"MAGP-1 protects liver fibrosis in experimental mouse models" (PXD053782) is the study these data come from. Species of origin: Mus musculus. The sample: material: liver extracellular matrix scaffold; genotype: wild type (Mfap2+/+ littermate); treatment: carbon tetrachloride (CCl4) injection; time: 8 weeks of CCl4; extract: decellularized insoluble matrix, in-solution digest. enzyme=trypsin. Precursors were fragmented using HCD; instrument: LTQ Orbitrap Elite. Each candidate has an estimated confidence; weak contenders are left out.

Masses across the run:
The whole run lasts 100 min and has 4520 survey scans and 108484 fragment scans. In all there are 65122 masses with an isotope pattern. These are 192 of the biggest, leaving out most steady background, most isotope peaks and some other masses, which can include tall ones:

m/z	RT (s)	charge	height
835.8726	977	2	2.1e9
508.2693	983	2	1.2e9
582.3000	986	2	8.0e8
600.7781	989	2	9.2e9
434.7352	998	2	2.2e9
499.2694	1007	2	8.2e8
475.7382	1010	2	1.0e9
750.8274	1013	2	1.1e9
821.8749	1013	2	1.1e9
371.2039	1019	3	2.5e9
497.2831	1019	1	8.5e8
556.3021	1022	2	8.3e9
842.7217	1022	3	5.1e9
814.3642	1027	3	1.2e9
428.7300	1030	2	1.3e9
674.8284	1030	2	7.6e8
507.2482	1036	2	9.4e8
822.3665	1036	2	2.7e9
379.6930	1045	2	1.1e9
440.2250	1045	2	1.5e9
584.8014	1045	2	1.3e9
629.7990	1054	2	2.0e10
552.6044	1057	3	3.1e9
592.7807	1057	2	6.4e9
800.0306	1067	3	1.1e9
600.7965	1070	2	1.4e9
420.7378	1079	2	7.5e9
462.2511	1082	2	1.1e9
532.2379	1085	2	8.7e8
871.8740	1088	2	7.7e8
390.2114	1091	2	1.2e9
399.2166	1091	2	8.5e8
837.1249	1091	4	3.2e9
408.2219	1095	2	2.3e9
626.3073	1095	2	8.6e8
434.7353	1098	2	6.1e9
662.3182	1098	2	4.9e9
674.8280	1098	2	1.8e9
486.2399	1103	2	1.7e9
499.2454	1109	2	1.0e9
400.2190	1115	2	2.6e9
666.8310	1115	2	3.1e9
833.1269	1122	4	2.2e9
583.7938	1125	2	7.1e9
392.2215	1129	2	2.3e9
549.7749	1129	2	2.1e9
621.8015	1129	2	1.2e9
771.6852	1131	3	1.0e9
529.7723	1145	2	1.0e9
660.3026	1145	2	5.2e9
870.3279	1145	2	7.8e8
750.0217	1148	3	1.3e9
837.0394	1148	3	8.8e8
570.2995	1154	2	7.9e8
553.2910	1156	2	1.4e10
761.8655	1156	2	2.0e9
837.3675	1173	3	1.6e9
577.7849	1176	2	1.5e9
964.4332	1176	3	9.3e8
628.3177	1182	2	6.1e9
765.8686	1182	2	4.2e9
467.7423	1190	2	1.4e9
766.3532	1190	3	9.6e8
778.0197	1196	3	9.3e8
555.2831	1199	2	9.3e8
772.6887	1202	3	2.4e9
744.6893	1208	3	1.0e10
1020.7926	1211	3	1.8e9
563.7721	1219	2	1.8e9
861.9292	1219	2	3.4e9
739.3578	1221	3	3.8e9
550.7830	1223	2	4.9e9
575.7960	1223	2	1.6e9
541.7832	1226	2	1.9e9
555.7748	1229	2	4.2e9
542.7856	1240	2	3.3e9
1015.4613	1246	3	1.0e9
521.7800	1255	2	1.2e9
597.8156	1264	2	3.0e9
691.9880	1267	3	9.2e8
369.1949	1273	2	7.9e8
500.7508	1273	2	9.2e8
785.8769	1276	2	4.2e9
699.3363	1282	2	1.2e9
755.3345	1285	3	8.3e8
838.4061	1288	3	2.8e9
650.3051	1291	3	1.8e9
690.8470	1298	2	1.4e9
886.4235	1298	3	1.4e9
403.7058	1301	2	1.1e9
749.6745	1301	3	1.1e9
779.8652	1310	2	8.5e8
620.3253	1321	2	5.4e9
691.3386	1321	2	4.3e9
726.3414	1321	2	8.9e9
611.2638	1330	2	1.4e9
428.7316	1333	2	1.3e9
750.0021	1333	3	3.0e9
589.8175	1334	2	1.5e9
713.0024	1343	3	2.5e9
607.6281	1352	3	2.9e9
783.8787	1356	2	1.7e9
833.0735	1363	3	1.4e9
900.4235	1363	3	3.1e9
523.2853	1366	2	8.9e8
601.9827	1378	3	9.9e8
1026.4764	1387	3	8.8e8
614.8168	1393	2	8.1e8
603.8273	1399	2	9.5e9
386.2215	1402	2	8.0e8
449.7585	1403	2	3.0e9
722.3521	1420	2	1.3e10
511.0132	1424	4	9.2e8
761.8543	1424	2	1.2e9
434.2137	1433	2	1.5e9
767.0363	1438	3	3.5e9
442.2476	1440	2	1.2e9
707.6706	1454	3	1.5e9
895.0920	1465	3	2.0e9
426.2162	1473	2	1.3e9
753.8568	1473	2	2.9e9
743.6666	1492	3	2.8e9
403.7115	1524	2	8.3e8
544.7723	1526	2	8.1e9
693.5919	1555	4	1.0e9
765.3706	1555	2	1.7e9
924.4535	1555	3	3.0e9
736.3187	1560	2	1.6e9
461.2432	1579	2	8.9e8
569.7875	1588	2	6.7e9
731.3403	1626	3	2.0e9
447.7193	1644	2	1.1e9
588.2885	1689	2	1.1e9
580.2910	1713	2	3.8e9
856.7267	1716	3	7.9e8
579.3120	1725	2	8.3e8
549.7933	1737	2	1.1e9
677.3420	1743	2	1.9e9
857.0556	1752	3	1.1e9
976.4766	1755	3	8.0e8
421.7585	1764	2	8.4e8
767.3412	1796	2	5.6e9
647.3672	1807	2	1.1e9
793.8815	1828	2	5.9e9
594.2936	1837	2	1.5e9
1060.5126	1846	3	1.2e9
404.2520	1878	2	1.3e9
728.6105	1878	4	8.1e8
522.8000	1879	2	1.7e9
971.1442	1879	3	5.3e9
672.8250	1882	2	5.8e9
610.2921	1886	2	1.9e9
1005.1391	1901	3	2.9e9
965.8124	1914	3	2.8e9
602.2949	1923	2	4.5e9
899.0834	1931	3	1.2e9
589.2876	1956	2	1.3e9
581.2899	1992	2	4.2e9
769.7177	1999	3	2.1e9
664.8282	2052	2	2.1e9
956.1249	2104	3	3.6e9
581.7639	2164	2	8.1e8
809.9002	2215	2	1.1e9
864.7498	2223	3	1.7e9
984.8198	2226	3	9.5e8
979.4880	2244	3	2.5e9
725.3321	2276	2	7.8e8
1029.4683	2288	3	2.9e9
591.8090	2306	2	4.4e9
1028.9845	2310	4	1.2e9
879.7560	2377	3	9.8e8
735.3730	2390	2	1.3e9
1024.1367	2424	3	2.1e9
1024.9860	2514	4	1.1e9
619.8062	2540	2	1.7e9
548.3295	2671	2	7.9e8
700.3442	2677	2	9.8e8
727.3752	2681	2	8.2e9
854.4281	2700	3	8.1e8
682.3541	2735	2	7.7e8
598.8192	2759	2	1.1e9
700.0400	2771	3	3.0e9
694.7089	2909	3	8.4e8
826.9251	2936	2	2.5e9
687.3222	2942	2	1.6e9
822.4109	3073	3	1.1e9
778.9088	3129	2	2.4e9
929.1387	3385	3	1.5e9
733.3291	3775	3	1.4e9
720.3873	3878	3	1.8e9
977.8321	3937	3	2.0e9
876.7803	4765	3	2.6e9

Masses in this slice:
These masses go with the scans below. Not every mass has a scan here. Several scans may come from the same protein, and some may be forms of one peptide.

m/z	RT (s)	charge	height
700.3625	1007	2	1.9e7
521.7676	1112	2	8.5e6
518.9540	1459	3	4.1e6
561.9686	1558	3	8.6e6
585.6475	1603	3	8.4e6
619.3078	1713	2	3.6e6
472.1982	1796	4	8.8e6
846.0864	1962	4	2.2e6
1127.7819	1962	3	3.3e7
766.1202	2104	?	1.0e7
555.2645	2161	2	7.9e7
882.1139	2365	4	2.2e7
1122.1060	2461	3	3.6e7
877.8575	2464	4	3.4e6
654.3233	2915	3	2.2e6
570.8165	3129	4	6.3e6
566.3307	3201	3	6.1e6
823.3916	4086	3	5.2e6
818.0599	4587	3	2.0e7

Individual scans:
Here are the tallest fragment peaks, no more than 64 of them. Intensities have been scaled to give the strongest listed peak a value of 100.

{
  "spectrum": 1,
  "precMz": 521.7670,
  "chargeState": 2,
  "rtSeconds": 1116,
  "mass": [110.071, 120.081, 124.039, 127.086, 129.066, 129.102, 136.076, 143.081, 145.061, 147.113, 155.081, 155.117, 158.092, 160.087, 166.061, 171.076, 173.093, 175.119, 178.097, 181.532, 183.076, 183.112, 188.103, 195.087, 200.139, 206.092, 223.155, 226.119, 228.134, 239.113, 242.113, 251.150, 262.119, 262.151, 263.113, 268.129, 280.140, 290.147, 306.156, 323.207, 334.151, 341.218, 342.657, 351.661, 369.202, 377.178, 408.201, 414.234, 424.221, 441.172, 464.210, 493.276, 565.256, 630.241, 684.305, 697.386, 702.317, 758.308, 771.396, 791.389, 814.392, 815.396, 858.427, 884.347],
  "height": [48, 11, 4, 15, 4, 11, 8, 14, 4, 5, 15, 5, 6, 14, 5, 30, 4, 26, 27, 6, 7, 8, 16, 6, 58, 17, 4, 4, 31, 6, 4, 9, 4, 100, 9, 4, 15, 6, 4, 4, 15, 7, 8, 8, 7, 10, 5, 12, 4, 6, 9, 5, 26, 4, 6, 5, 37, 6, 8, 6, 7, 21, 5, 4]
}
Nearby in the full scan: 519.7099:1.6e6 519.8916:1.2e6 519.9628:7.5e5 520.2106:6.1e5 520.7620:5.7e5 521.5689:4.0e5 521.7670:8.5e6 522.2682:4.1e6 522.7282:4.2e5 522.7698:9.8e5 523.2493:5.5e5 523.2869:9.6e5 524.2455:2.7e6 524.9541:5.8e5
What it could be:
* NLIHTSN(deam)SR (confidence 0.99)
Labelled peaks:
175.119,y(1)
262.151,y(2)
377.178,y(3)
464.210,y(4)
565.256,y(5)
702.317,y(6)
351.661,y(6)++
815.396,y(7)
408.201,y(7)++
228.134,b(2)
341.218,b(3)
158.092,y(1)-NH3
684.305,y(6)-H2O
342.657,y(6)-H2O++
323.207,b(3)-H2O
200.139,a(2)
223.155,internal IH-CO
239.113,internal HT
251.150,internal IH
441.172,internal HTSN(deam)
110.071,imm. H

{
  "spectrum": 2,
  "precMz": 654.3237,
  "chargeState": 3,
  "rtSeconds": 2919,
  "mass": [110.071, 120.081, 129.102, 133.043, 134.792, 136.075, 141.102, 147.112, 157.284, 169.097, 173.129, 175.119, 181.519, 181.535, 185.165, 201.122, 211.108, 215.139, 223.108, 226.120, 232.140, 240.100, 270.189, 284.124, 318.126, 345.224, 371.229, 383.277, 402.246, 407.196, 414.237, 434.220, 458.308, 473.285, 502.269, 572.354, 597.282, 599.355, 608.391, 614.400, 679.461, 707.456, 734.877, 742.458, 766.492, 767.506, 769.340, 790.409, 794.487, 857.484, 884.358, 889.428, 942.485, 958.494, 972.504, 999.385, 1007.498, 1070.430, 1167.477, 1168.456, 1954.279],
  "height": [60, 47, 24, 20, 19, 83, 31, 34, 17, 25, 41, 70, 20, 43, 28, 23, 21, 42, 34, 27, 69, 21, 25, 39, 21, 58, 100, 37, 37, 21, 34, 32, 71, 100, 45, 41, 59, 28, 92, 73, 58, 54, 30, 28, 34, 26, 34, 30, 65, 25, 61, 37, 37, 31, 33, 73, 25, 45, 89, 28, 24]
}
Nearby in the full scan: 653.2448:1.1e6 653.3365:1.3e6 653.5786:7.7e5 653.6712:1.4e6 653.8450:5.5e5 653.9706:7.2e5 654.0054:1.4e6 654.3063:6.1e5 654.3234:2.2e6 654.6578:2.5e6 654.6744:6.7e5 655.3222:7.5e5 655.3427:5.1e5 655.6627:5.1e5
What it could be:
* LRLPQVSPADS(fo)GDYVC(cam)R (confidence 0.90)
Labelled peaks:
175.119,y(1)
434.220,y(3)
597.282,y(4)
769.340,y(6)
884.358,y(7)
999.385,y(8)
1070.430,y(9)
1167.477,y(10)
270.189,b(2)
383.277,b(3)
608.391,b(5)
707.456,b(6)
794.487,b(7)
318.126,y(2)-NH3
345.224,b(6)-H2O++
473.285,b(9)-NH3++
679.461,a(6)
766.492,a(7)
284.124,internal PAD
133.043,imm. C(cam)
136.075,imm. Y

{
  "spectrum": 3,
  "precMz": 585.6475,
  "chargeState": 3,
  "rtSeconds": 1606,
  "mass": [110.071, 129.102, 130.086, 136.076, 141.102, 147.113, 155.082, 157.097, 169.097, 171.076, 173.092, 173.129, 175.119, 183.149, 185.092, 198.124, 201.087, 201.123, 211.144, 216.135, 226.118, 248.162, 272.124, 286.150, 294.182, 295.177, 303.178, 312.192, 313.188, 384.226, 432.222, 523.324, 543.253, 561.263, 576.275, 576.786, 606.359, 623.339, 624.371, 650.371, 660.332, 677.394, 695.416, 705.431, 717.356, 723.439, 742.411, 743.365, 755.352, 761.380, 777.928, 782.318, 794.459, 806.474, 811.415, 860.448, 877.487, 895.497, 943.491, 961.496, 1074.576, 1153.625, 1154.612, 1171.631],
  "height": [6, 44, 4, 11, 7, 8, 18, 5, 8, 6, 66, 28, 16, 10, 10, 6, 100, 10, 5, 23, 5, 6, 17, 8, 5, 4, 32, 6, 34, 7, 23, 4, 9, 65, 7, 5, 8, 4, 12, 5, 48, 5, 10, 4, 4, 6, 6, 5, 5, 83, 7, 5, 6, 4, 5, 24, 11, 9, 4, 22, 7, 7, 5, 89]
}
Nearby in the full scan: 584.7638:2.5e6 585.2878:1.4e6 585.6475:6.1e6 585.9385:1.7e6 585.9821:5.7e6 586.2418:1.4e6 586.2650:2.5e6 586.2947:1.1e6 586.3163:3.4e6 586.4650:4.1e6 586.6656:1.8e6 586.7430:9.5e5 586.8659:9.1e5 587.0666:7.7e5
What it could be:
* AEAPSKPITVTVEEQR (confidence 0.99)
Labelled peaks:
175.119,y(1)
303.178,y(2)
432.222,y(3)
561.263,y(4)
660.332,y(5)
761.380,y(6)
860.448,y(7)
961.496,y(8)
1074.576,y(9)
1171.631,y(10)
650.371,y(11)++
742.411,y(13)++
777.928,y(14)++
201.087,b(2)
272.124,b(3)
895.497,b(9)
286.150,y(2)-NH3
543.253,y(4)-H2O
743.365,y(6)-H2O
943.491,y(8)-H2O
1153.625,y(10)-H2O
1154.612,y(10)-NH3
877.487,b(9)-H2O
173.092,a(2)
141.102,internal AP-CO
157.097,internal PS-CO
169.097,internal AP
173.129,internal TV-CO
183.149,internal PI-CO
185.092,internal PS
198.124,internal SK-H2O
201.123,internal TV
211.144,internal PI
216.135,internal SK
294.182,internal PIT-H2O
295.177,internal PSK-H2O
312.192,internal PIT
313.188,internal PSK
384.226,internal APSK
523.324,internal PSKPI
624.371,internal PSKPIT

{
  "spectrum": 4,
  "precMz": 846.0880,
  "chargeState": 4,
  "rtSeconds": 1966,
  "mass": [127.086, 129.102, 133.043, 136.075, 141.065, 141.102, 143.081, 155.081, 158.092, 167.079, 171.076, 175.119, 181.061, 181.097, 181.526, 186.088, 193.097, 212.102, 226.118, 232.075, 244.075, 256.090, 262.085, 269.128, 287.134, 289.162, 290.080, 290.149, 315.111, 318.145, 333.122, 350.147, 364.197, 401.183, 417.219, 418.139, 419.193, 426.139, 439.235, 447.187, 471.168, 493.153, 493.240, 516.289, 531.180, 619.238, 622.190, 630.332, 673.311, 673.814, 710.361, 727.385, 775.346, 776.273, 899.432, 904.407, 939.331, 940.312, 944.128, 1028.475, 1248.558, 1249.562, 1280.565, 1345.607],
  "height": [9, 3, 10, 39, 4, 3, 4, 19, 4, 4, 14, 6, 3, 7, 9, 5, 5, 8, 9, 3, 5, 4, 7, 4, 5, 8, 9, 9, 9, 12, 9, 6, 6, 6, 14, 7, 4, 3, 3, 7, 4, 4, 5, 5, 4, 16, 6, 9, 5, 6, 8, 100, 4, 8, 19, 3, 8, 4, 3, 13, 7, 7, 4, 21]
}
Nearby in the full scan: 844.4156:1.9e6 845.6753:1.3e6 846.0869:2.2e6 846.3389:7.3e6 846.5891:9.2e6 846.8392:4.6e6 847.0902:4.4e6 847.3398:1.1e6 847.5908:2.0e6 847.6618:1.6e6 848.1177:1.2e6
What it could be:
* C(cam)TAC(cam)EPGYTGQYC(cam)EQC(cam)APGYEGDPNVQGGR (confidence 0.99)
Labelled peaks:
175.119,y(1)
289.162,y(3)
417.219,y(4)
516.289,y(5)
630.332,y(6)
727.385,y(7)
364.197,y(7)++
899.432,y(9)
1028.475,y(10)
1248.558,y(12)
1345.607,y(13)
673.311,y(13)++
262.085,b(2)
333.122,b(3)
493.153,b(4)
622.190,b(5)
776.273,b(7)
939.331,b(8)
158.092,y(1)-NH3
710.361,y(7)-NH3
244.075,b(2)-H2O
315.111,b(3)-H2O
133.043,a(1)
127.086,internal PG-CO
155.081,internal PG
186.088,internal GQ
212.102,internal PN
226.118,internal APG
232.075,internal AC(cam)
287.134,internal TGQ
290.080,internal C(cam)E
318.145,internal PGY
418.139,internal C(cam)EQ
419.193,internal PGYT
447.187,internal EPGY
619.238,internal PGYEGD
136.075,imm. Y
673.814,y(13)++ iso1
1249.562,y(12) iso1

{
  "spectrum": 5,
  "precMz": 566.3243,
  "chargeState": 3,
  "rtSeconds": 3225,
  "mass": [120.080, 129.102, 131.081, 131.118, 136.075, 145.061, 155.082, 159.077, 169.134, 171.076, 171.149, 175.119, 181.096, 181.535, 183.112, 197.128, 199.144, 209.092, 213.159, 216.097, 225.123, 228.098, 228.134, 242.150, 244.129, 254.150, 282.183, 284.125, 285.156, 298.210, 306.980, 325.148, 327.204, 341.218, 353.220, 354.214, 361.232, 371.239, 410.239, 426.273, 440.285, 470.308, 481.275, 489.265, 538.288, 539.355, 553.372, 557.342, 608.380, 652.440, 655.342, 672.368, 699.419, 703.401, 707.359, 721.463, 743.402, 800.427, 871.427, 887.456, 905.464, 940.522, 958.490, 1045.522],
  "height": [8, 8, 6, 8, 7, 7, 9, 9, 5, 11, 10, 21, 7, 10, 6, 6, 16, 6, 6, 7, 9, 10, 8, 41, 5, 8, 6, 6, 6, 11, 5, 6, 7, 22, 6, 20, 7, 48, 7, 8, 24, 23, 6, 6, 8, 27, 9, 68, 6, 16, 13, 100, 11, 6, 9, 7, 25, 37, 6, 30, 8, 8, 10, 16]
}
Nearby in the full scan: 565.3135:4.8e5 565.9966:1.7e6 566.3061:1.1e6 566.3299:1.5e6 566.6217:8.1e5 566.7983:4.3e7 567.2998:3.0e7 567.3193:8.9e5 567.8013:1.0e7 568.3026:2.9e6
What it could be:
* IQVVVLSASGAN(deam)SVPVR (confidence 0.99)
Labelled peaks:
175.119,y(1)
371.239,y(3)
470.308,y(4)
557.342,y(5)
672.368,y(6)
743.402,y(7)
800.427,y(8)
887.456,y(9)
958.490,y(10)
1045.522,y(11)
242.150,b(2)
341.218,b(3)
440.285,b(4)
539.355,b(5)
652.440,b(6)
354.214,y(3)-NH3
655.342,y(6)-NH3
225.123,b(2)-NH3
721.463,b(7)-H2O
131.081,internal SA-CO
145.061,internal SG
159.077,internal SA
169.134,internal VP-CO
171.149,internal VV-CO
197.128,internal VP
199.144,internal VV
213.159,internal VL
216.097,internal ASG
228.134,internal QV
298.210,internal VVV
327.204,internal QVV
426.273,internal QVVV

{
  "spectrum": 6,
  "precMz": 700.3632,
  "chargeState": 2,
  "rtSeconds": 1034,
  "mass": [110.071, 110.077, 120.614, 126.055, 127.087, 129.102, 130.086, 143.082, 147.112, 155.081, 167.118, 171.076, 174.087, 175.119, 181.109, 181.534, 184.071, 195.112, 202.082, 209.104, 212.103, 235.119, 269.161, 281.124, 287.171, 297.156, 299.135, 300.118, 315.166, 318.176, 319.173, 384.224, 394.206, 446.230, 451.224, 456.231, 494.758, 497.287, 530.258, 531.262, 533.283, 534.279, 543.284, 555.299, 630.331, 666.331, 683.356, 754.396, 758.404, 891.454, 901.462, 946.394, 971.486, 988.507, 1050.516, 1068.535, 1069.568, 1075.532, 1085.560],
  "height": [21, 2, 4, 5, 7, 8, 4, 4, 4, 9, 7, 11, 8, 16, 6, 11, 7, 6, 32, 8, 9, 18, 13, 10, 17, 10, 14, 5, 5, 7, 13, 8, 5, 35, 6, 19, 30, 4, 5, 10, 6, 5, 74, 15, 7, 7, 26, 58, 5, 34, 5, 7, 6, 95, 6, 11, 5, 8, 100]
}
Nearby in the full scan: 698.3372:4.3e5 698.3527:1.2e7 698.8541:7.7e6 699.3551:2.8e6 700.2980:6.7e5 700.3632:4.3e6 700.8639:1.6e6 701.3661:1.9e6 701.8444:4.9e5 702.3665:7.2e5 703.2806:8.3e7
What it could be:
* GGSLPPHAQVHGSR (confidence 0.99)
Labelled peaks:
175.119,y(1)
319.173,y(3)
456.231,y(4)
555.299,y(5)
683.356,y(6)
754.396,y(7)
891.454,y(8)
446.230,y(8)++
988.507,y(9)
494.758,y(9)++
1085.560,y(10)
543.284,y(10)++
202.082,b(3)
315.166,b(4)
666.331,y(6)-NH3
971.486,y(9)-NH3
1068.535,y(10)-NH3
534.279,y(10)-H2O++
184.071,b(3)-H2O
297.156,b(4)-H2O
394.206,b(5)-H2O
174.087,a(3)
287.171,a(4)
167.118,internal PP-CO
181.109,internal HA-CO
195.112,internal PP
209.104,internal HA
235.119,internal PH
533.283,internal PHAQV
110.071,imm. H

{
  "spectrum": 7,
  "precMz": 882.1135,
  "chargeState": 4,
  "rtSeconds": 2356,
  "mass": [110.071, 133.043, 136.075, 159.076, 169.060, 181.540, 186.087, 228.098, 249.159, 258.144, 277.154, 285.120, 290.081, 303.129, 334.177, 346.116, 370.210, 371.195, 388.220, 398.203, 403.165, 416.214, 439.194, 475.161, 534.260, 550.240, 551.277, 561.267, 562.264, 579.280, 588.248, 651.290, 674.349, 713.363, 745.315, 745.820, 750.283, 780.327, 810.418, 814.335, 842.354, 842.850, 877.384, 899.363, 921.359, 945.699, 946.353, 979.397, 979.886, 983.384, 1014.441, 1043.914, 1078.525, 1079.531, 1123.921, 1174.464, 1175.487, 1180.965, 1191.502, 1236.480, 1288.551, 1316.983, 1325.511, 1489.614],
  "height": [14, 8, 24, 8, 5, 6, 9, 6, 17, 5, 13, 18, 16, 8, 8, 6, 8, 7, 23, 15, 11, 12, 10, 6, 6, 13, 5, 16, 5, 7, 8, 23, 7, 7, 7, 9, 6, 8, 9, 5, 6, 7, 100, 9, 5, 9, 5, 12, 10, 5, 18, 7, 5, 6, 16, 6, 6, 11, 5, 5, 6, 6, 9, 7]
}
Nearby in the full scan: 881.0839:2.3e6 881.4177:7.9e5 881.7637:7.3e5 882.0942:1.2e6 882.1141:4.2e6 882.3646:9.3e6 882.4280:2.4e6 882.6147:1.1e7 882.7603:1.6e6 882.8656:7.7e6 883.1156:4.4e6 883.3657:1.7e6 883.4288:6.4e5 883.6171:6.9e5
What it could be:
* TGSGLYLGQC(cam)ELC(cam)EC(cam)NGHSDLC(cam)HPETGAC(cam)SR (confidence 0.99)
Labelled peaks:
550.240,y(5)
651.290,y(6)
780.327,y(7)
877.384,y(8)
439.194,y(8)++
1014.441,y(9)
1174.464,y(10)
1489.614,y(13)
745.315,y(13)++
842.354,y(15)++
899.363,y(16)++
979.397,y(17)++
1043.914,y(18)++
1123.921,y(19)++
159.076,b(2)
303.129,b(4)
416.214,b(5)
579.280,b(6)
1236.480,y(21)-NH3++
228.098,b(3)-H2O
285.120,b(4)-H2O
398.203,b(5)-H2O
561.267,b(6)-H2O
674.349,b(7)-H2O
388.220,a(5)
186.087,internal GQ
249.159,internal LY-CO
258.144,internal SGL
277.154,internal LY
290.081,internal C(cam)E
334.177,internal GLY
346.116,internal GQC(cam)
403.165,internal C(cam)EL
475.161,internal GQC(cam)E
110.071,imm. H
133.043,imm. C(cam)
136.075,imm. Y
745.820,y(13)++ iso1
842.850,y(15)++ iso1

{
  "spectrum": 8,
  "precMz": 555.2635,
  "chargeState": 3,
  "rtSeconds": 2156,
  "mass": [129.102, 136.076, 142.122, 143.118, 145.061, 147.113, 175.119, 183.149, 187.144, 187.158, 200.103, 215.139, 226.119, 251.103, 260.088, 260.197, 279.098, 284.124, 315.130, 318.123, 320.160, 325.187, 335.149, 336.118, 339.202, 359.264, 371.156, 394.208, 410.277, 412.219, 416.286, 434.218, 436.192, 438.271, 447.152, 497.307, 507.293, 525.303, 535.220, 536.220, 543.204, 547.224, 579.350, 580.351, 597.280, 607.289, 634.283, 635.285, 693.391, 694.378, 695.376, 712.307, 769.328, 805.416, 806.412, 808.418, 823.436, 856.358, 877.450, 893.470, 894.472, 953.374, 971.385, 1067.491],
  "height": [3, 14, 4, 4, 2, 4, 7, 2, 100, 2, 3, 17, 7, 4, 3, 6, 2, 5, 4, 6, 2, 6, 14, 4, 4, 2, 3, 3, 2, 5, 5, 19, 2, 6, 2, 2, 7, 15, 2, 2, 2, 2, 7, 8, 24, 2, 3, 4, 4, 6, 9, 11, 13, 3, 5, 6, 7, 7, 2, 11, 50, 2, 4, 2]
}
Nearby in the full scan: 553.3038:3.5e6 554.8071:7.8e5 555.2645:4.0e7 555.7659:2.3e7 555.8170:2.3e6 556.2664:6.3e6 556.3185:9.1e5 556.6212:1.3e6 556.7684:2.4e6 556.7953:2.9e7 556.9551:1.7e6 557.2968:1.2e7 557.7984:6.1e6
Compared with scan 2, this peptide measures about 297.18 Da lighter. Recurring here: that scan's y(1), y(3), y(4) and y(6).
What it could be:
* LPQVSPADSGDYVC(cam)R (confidence 0.99)
Labelled peaks:
175.119,y(1)
335.149,y(2)
434.218,y(3)
597.280,y(4)
712.307,y(5)
769.328,y(6)
856.358,y(7)
971.385,y(8)
339.202,b(3)
438.271,b(4)
525.303,b(5)
693.391,b(7)
808.418,b(8)
1067.491,b(11)
318.123,y(2)-NH3
953.374,y(8)-H2O
507.293,b(5)-H2O
183.149,a(2)
410.277,a(4)
497.307,a(5)
260.088,internal DSG
284.124,internal PAD
325.187,internal PQV
336.118,internal GDY
371.156,internal SPAD
412.219,internal PQVS
543.204,internal PADSGD
136.076,imm. Y
Probably mixed in: TIAQDYGVLK, charge 2, m/z 554.31; its peaks: y(1) 147.113, b(2) 215.139, y(2) 260.197, y(3) 359.264, y(4) 416.286, y(5) 579.350, y(6) 694.378, y(8) 893.470

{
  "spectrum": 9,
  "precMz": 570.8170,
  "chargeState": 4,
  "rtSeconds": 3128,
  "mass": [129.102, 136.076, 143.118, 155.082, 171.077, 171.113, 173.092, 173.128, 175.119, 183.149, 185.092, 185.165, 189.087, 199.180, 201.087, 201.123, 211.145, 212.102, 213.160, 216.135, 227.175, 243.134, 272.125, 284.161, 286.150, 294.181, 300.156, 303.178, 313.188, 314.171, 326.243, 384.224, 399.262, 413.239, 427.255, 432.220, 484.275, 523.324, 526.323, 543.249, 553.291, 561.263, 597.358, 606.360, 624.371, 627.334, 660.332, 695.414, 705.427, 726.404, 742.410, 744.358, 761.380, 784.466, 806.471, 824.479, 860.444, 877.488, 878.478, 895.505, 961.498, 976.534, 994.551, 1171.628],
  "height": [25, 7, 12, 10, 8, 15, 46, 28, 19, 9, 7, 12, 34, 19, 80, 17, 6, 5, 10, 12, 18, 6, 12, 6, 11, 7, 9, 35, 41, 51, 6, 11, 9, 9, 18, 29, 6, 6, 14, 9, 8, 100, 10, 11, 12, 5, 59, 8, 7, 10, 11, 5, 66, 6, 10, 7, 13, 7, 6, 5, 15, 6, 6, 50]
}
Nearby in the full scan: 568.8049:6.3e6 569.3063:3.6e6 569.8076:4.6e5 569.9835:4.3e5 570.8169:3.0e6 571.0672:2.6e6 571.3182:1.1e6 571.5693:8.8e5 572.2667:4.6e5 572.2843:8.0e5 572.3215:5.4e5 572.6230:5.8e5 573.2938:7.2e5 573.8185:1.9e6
Against scan 3, this peptide measures about 525.32 Da heavier. The peaks in common include that scan's y(3), y(4), y(5), y(6), y(7), y(8), y(10) and y(13)++.
What it could be:
* AELLVAEAPSKPITVTVEEQR (confidence 0.99)
Labelled peaks:
175.119,y(1)
303.178,y(2)
432.220,y(3)
561.263,y(4)
660.332,y(5)
761.380,y(6)
860.444,y(7)
961.498,y(8)
1171.628,y(10)
742.410,y(13)++
201.087,b(2)
314.171,b(3)
427.255,b(4)
526.323,b(5)
597.358,b(6)
726.404,b(7)
286.150,y(2)-NH3
543.249,y(4)-H2O
744.358,y(6)-NH3
173.092,a(2)
399.262,a(4)
143.118,internal VA-CO
171.113,internal VA
173.128,internal TV-CO
183.149,internal PI-CO
185.092,internal PS
185.165,internal LV-CO
199.180,internal LL-CO
201.123,internal TV
211.145,internal PI
213.160,internal LV
216.135,internal SK
227.175,internal LL
243.134,internal EL
272.125,internal AEA
300.156,internal VAE
313.188,internal PSK
326.243,internal LLV
384.224,internal APSK
413.239,internal LVAE
523.324,internal PSKPI
624.371,internal PSKPIT

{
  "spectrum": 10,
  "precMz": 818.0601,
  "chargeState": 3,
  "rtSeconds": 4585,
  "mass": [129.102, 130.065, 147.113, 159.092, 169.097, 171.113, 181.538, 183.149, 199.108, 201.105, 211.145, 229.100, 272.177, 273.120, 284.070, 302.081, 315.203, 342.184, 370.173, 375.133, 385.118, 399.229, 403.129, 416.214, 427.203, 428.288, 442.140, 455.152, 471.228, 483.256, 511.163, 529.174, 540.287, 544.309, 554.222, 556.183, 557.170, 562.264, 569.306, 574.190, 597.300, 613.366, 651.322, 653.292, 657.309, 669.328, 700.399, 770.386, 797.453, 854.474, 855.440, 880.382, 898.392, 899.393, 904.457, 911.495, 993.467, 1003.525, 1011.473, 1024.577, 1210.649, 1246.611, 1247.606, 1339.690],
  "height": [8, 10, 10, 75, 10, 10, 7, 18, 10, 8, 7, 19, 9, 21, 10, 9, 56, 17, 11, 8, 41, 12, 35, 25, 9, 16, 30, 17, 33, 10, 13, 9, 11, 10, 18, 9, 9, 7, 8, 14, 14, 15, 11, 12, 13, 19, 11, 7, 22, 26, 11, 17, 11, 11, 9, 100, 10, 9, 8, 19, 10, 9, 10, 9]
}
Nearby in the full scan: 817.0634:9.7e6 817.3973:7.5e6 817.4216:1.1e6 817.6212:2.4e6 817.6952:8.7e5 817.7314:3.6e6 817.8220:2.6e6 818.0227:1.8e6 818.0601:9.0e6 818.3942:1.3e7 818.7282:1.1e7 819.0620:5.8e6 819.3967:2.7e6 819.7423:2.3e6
What it could be:
* C(pyrocam)SATGNPTPMLEWIGGPSGQLPAK (confidence 0.70)
* another sequence or form (confidence 0.30)
Labelled peaks:
147.113,y(1)
315.203,y(3)
428.288,y(4)
613.366,y(6)
700.399,y(7)
797.453,y(8)
399.229,y(8)++
854.474,y(9)
911.495,y(10)
1024.577,y(11)
1210.649,y(12)
1339.690,y(13)
302.081,b(3)
403.129,b(4)
574.190,b(6)
129.102,y(1)-H2O
284.070,b(3)-H2O
385.118,b(4)-H2O
442.140,b(5)-H2O
556.183,b(6)-H2O
557.170,b(6)-NH3
375.133,a(4)
169.097,internal PA
171.113,internal IG
183.149,internal LP-CO
199.108,internal PT
201.105,internal PM-CO
211.145,internal LP
229.100,internal PM
273.120,internal TGN
342.184,internal PML
370.173,internal TGNP
427.203,internal PTPM
471.228,internal PMLE
483.256,internal PSGQL
540.287,internal PTPML
657.309,internal PMLEW
669.328,internal PTPMLE
770.386,internal PMLEWI
159.092,imm. W

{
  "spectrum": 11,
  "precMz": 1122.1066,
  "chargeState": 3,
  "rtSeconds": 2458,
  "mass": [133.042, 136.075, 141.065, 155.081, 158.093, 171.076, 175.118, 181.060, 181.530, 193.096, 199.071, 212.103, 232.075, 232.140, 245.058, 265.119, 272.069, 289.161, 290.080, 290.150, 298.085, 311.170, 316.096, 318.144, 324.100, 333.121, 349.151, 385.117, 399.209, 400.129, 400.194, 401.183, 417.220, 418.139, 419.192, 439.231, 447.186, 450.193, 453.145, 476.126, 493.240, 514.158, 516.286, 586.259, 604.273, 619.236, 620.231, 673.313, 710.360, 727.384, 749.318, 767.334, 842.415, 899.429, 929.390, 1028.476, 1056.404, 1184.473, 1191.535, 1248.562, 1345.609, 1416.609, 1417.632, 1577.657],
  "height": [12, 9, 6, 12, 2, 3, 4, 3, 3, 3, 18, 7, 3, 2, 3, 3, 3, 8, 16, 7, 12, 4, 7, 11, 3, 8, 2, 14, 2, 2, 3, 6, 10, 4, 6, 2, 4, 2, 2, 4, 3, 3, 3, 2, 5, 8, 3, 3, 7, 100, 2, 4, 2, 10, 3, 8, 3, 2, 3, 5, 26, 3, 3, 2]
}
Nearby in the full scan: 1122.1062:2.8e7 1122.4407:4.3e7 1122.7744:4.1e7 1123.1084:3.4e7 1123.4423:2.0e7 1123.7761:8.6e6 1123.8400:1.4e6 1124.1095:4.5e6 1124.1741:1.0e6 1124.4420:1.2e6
Compared with scan 4, the neutral mass is about 17.02 Da lighter. The peaks in common include that scan's y(4), y(5), y(7), y(9), y(10), y(12), y(13) and y(13)++. Moved by the same mass: scan 4's b(2) to 245.058, b(3) to 316.096, b(4) to 476.126.
What it could be:
* C(pyrocam)TAC(cam)EPGYTGQYC(cam)EQC(cam)APGYEGDPNVQGGR (confidence 0.75)
* another sequence or form (confidence 0.25)
Labelled peaks:
175.118,y(1)
232.140,y(2)
289.161,y(3)
417.220,y(4)
516.286,y(5)
727.384,y(7)
842.415,y(8)
899.429,y(9)
1028.476,y(10)
1191.535,y(11)
1248.562,y(12)
1345.609,y(13)
673.313,y(13)++
245.058,b(2)
316.096,b(3)
476.126,b(4)
158.093,y(1)-NH3
399.209,y(4)-H2O
400.194,y(4)-NH3
710.360,y(7)-NH3
298.085,b(3)-H2O
155.081,internal PG
212.103,internal PN
232.075,internal AC(cam)
265.119,internal YT
272.069,internal C(cam)E-H2O
290.080,internal C(cam)E
311.170,internal PNV
318.144,internal PGY
324.100,internal YC(cam)
333.121,internal TAC(cam)
349.151,internal GQY
400.129,internal C(cam)EQ-H2O
418.139,internal C(cam)EQ
419.192,internal PGYT
439.231,internal PNVQ
447.186,internal EPGY
453.145,internal YC(cam)E
604.273,internal PGYTGQ
619.236,internal PGYEGD
133.042,imm. C(cam)
136.075,imm. Y

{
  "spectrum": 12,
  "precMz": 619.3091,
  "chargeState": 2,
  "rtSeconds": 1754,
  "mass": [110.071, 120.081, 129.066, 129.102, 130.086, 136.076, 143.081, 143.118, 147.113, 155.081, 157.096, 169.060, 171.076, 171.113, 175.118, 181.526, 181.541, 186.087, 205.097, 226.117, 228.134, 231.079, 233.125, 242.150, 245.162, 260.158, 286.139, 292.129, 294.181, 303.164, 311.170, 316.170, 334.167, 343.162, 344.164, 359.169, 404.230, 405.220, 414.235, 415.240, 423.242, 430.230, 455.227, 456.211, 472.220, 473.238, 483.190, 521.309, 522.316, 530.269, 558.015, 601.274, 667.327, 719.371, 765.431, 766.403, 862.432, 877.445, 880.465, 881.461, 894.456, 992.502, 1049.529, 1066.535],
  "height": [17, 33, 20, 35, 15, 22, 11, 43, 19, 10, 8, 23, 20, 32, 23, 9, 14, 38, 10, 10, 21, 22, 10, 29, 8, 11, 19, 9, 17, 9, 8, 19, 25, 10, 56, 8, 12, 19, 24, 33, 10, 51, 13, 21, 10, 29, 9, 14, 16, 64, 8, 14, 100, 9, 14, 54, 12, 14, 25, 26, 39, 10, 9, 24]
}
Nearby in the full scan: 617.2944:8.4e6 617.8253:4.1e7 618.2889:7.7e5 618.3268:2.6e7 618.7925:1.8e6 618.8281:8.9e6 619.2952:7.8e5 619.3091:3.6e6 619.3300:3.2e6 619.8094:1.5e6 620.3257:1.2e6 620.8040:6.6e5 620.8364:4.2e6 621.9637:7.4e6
What it could be:
* (fo)-AMLQVHGGSGPR (confidence 0.85)
* another sequence or form (confidence 0.15)
Labelled peaks:
175.118,y(1)
473.238,y(5)
530.269,y(6)
667.327,y(7)
334.167,y(7)++
766.403,y(8)
894.456,y(9)
231.079,b(2)
344.164,b(3)
472.220,b(4)
455.227,y(5)-H2O
316.170,a(3)
110.071,imm. H

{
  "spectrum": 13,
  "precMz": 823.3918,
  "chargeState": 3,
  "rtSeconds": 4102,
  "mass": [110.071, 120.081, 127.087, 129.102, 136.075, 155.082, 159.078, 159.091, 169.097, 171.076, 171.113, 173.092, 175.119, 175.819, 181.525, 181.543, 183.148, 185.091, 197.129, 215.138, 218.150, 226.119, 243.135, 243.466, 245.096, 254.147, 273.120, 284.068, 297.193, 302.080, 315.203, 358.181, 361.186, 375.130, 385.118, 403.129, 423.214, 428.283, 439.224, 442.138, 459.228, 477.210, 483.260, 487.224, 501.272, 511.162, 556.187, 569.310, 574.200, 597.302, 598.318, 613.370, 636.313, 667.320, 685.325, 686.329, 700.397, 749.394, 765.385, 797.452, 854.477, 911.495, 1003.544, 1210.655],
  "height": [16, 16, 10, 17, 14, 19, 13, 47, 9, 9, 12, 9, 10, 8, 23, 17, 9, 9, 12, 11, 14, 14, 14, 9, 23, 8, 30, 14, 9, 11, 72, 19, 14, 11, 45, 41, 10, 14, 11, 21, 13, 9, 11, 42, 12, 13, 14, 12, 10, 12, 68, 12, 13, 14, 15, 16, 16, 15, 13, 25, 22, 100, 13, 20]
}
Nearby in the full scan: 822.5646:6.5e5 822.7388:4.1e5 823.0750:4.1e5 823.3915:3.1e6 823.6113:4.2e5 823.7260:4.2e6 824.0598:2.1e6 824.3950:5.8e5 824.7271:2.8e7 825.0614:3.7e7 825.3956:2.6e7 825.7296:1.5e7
What it could be:
* C(pyrocam)SATGNPTPM(ox)LEWIGGPSGQLPAK (confidence 0.40)
* C(pyrocam)SATGNP(ox)TPMLEWIGGPSGQLPAK (confidence 0.15)
* C(pyrocam)SATGNPTP(ox)MLEWIGGPSGQLPAK (confidence 0.15)
* another sequence or form (confidence 0.30)
Labelled peaks under the best match:
218.150,y(2)
315.203,y(3)
428.283,y(4)
613.370,y(6)
700.397,y(7)
797.452,y(8)
854.477,y(9)
911.495,y(10)
1210.655,y(12)
302.080,b(3)
403.129,b(4)
574.200,b(6)
129.102,y(1)-H2O
297.193,y(3)-H2O
284.068,b(3)-H2O
385.118,b(4)-H2O
442.138,b(5)-H2O
556.187,b(6)-H2O
375.130,a(4)
127.087,internal GP-CO
155.082,internal GP
159.078,internal SA
169.097,internal PA
171.113,internal IG
173.092,internal AT
185.091,internal PS
215.138,internal LE-CO
243.135,internal LE
245.096,internal PM(ox)
273.120,internal TGN
358.181,internal PM(ox)L
459.228,internal TPM(ox)L
483.260,internal PSGQL
487.224,internal PM(ox)LE
685.325,internal PTPM(ox)LE
159.091,imm. W

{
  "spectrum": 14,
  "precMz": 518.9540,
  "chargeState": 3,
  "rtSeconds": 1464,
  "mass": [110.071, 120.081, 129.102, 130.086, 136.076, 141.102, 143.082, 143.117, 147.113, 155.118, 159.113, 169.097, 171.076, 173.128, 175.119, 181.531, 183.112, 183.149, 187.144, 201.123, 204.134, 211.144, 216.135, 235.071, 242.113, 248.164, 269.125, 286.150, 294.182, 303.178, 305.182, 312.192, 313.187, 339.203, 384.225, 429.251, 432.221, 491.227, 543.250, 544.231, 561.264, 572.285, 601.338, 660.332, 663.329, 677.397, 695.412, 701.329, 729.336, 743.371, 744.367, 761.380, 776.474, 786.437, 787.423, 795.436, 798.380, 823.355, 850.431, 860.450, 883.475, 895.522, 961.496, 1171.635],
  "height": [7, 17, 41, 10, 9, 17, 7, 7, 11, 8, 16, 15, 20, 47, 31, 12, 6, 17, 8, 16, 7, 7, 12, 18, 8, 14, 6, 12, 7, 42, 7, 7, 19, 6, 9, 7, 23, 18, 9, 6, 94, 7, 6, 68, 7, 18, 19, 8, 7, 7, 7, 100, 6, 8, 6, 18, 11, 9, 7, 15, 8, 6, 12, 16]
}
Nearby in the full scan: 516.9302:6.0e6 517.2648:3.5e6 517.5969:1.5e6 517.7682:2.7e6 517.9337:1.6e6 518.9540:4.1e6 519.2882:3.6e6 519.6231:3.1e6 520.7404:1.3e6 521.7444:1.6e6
Compared with scan 3, the neutral mass is about 200.08 Da lighter. Shared peaks include that scan's y(2), y(3), y(4), y(5), y(6), y(7), y(8) and y(10). Moved by the same mass: scan 3's b(9) to 695.412 (b(7) here).
What it could be:
* APSKPITVTVEEQR (confidence 0.99)
Labelled peaks:
175.119,y(1)
303.178,y(2)
432.221,y(3)
561.264,y(4)
660.332,y(5)
761.380,y(6)
860.450,y(7)
961.496,y(8)
1171.635,y(10)
169.097,b(2)
384.225,b(4)
695.412,b(7)
895.522,b(9)
286.150,y(2)-NH3
543.250,y(4)-H2O
544.231,y(4)-NH3
743.371,y(6)-H2O
677.397,b(7)-H2O
339.203,b(7)-H2O++
776.474,b(8)-H2O
141.102,a(2)
173.128,internal TV-CO
183.112,internal TV-H2O
183.149,internal PI-CO
201.123,internal TV
211.144,internal PI
216.135,internal SK
294.182,internal PIT-H2O
312.192,internal PIT
313.187,internal PSK

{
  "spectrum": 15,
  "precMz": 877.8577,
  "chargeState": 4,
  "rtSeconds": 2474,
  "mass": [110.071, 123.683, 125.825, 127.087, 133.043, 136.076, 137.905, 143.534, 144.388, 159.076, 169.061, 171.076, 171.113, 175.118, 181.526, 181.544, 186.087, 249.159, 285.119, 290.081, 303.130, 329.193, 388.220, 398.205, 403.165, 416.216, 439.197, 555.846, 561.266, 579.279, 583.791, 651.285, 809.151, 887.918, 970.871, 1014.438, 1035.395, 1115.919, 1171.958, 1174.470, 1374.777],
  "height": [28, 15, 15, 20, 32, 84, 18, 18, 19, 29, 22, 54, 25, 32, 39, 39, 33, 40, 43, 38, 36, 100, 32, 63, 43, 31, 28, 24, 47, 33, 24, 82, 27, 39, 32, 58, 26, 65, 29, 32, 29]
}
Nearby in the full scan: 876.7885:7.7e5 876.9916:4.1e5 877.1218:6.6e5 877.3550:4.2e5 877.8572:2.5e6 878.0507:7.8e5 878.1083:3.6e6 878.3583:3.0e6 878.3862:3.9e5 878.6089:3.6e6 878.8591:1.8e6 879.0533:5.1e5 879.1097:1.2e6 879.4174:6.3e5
What it could be:
* TGSGLYLGQC(cam)ELC(cam)EC(cam)N(-nh3)GHSDLC(cam)HPETGAC(cam)SR (confidence 0.35)
* another sequence or form (confidence 0.65)
Labelled peaks:
175.118,y(1)
651.285,y(6)
439.197,y(8)++
1014.438,y(9)
1174.470,y(10)
970.871,y(17)++
1035.395,y(18)++
1171.958,y(20)++
159.076,b(2)
303.130,b(4)
416.216,b(5)
579.279,b(6)
285.119,b(4)-H2O
398.205,b(5)-H2O
561.266,b(6)-H2O
388.220,a(5)
171.113,internal GL
186.087,internal GQ
290.081,internal C(cam)E
403.165,internal C(cam)EL
110.071,imm. H
133.043,imm. C(cam)
136.076,imm. Y

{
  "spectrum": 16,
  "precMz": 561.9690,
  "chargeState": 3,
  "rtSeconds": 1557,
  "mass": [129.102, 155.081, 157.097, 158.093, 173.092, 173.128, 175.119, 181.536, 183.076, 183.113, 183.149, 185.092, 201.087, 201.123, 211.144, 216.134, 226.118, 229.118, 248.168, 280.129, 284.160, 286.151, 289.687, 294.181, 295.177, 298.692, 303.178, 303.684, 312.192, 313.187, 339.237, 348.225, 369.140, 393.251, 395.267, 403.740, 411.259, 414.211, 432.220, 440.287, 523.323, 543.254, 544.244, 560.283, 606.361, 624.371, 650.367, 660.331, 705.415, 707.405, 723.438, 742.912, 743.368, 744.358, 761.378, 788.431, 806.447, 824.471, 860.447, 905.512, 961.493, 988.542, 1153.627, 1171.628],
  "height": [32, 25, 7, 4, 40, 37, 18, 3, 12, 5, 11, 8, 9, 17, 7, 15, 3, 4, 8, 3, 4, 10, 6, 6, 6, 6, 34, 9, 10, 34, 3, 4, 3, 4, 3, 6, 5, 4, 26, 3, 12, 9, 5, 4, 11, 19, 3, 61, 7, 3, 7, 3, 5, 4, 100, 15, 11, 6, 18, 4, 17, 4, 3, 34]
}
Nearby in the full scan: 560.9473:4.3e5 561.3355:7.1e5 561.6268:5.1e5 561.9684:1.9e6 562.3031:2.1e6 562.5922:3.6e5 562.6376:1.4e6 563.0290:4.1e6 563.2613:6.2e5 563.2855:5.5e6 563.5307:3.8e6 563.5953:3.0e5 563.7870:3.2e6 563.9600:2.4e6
Compared with scan 3, the neutral mass is about 71.04 Da lighter. Recurring here: scan 3's y(2), y(3), y(5), y(6), y(7), y(8), y(10) and y(11)++. Moved by the same mass: that scan's b(3) to 201.087 (b(2) here).
What it could be:
* EAPSKPITVTVEEQR (confidence 0.99)
Labelled peaks:
175.119,y(1)
303.178,y(2)
432.220,y(3)
660.331,y(5)
761.378,y(6)
860.447,y(7)
961.493,y(8)
1171.628,y(10)
650.367,y(11)++
201.087,b(2)
158.093,y(1)-NH3
286.151,y(2)-NH3
414.211,y(3)-H2O
543.254,y(4)-H2O
743.368,y(6)-H2O
744.358,y(6)-NH3
1153.627,y(10)-H2O
183.076,b(2)-H2O
280.129,b(3)-H2O
806.447,b(8)-H2O
905.512,b(9)-H2O
173.092,a(2)
157.097,internal PS-CO
173.128,internal TV-CO
183.113,internal TV-H2O
183.149,internal PI-CO
185.092,internal PS
201.123,internal TV
211.144,internal PI
216.134,internal SK
229.118,internal VE
294.181,internal PIT-H2O
295.177,internal PSK-H2O
312.192,internal PIT
313.187,internal PSK
339.237,internal KPI
411.259,internal PITV
440.287,internal KPIT
523.323,internal PSKPI
624.371,internal PSKPIT

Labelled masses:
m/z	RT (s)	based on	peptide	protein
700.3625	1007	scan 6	GGSLPPHAQVHGSR	Hspg2
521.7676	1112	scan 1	NLIHTSN(deam)SR	Hspg2
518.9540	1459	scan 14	APSKPITVTVEEQR	Hspg2
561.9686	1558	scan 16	EAPSKPITVTVEEQR	Hspg2
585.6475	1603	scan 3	AEAPSKPITVTVEEQR	Hspg2
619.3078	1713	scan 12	(fo)-AMLQVHGGSGPR	Hspg2
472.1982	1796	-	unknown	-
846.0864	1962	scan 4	C(cam)TAC(cam)EPGYTGQYC(cam)EQC(cam)APGYEGDPNVQGGR	Hspg2
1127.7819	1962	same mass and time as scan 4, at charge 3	C(cam)TAC(cam)EPGYTGQYC(cam)EQC(cam)APGYEGDPNVQGGR	Hspg2
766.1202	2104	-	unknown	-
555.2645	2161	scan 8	LPQVSPADSGDYVC(cam)R	Hspg2
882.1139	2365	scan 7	TGSGLYLGQC(cam)ELC(cam)EC(cam)NGHSDLC(cam)HPETGAC(cam)SR	Hspg2
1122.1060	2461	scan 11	C(pyrocam)TAC(cam)EPGYTGQYC(cam)EQC(cam)APGYEGDPNVQGGR (uncertain)	Hspg2, if the peptide is right
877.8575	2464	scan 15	TGSGLYLGQC(cam)ELC(cam)EC(cam)N(-nh3)GHSDLC(cam)HPETGAC(cam)SR (only a guess)	Hspg2, if the peptide is right
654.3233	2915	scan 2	LRLPQVSPADS(fo)GDYVC(cam)R	Hspg2
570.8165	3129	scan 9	AELLVAEAPSKPITVTVEEQR	Hspg2
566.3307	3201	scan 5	IQVVVLSASGAN(deam)SVPVR	Hspg2
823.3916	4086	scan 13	C(pyrocam)SATGNPTPM(ox)LEWIGGPSGQLPAK (only a guess)	Hspg2, if the peptide is right
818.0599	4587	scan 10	C(pyrocam)SATGNPTPMLEWIGGPSGQLPAK (uncertain)	Hspg2, if the peptide is right

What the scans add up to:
- Scans 1, 2, 3, 4, 5, 6, 7, 8, 9, 12, 14 and 16: 12 peptides of Basement membrane-specific heparan sulfate proteoglycan core protein (Hspg2, E9PZ16). These scans cover residues 1551-1581, 1638-1667, 1749-1778, 1945-1956, 2037-2053 and 2087-2117 of its 4383 residues. Scans 10, 11, 13 and 15 may belong here too.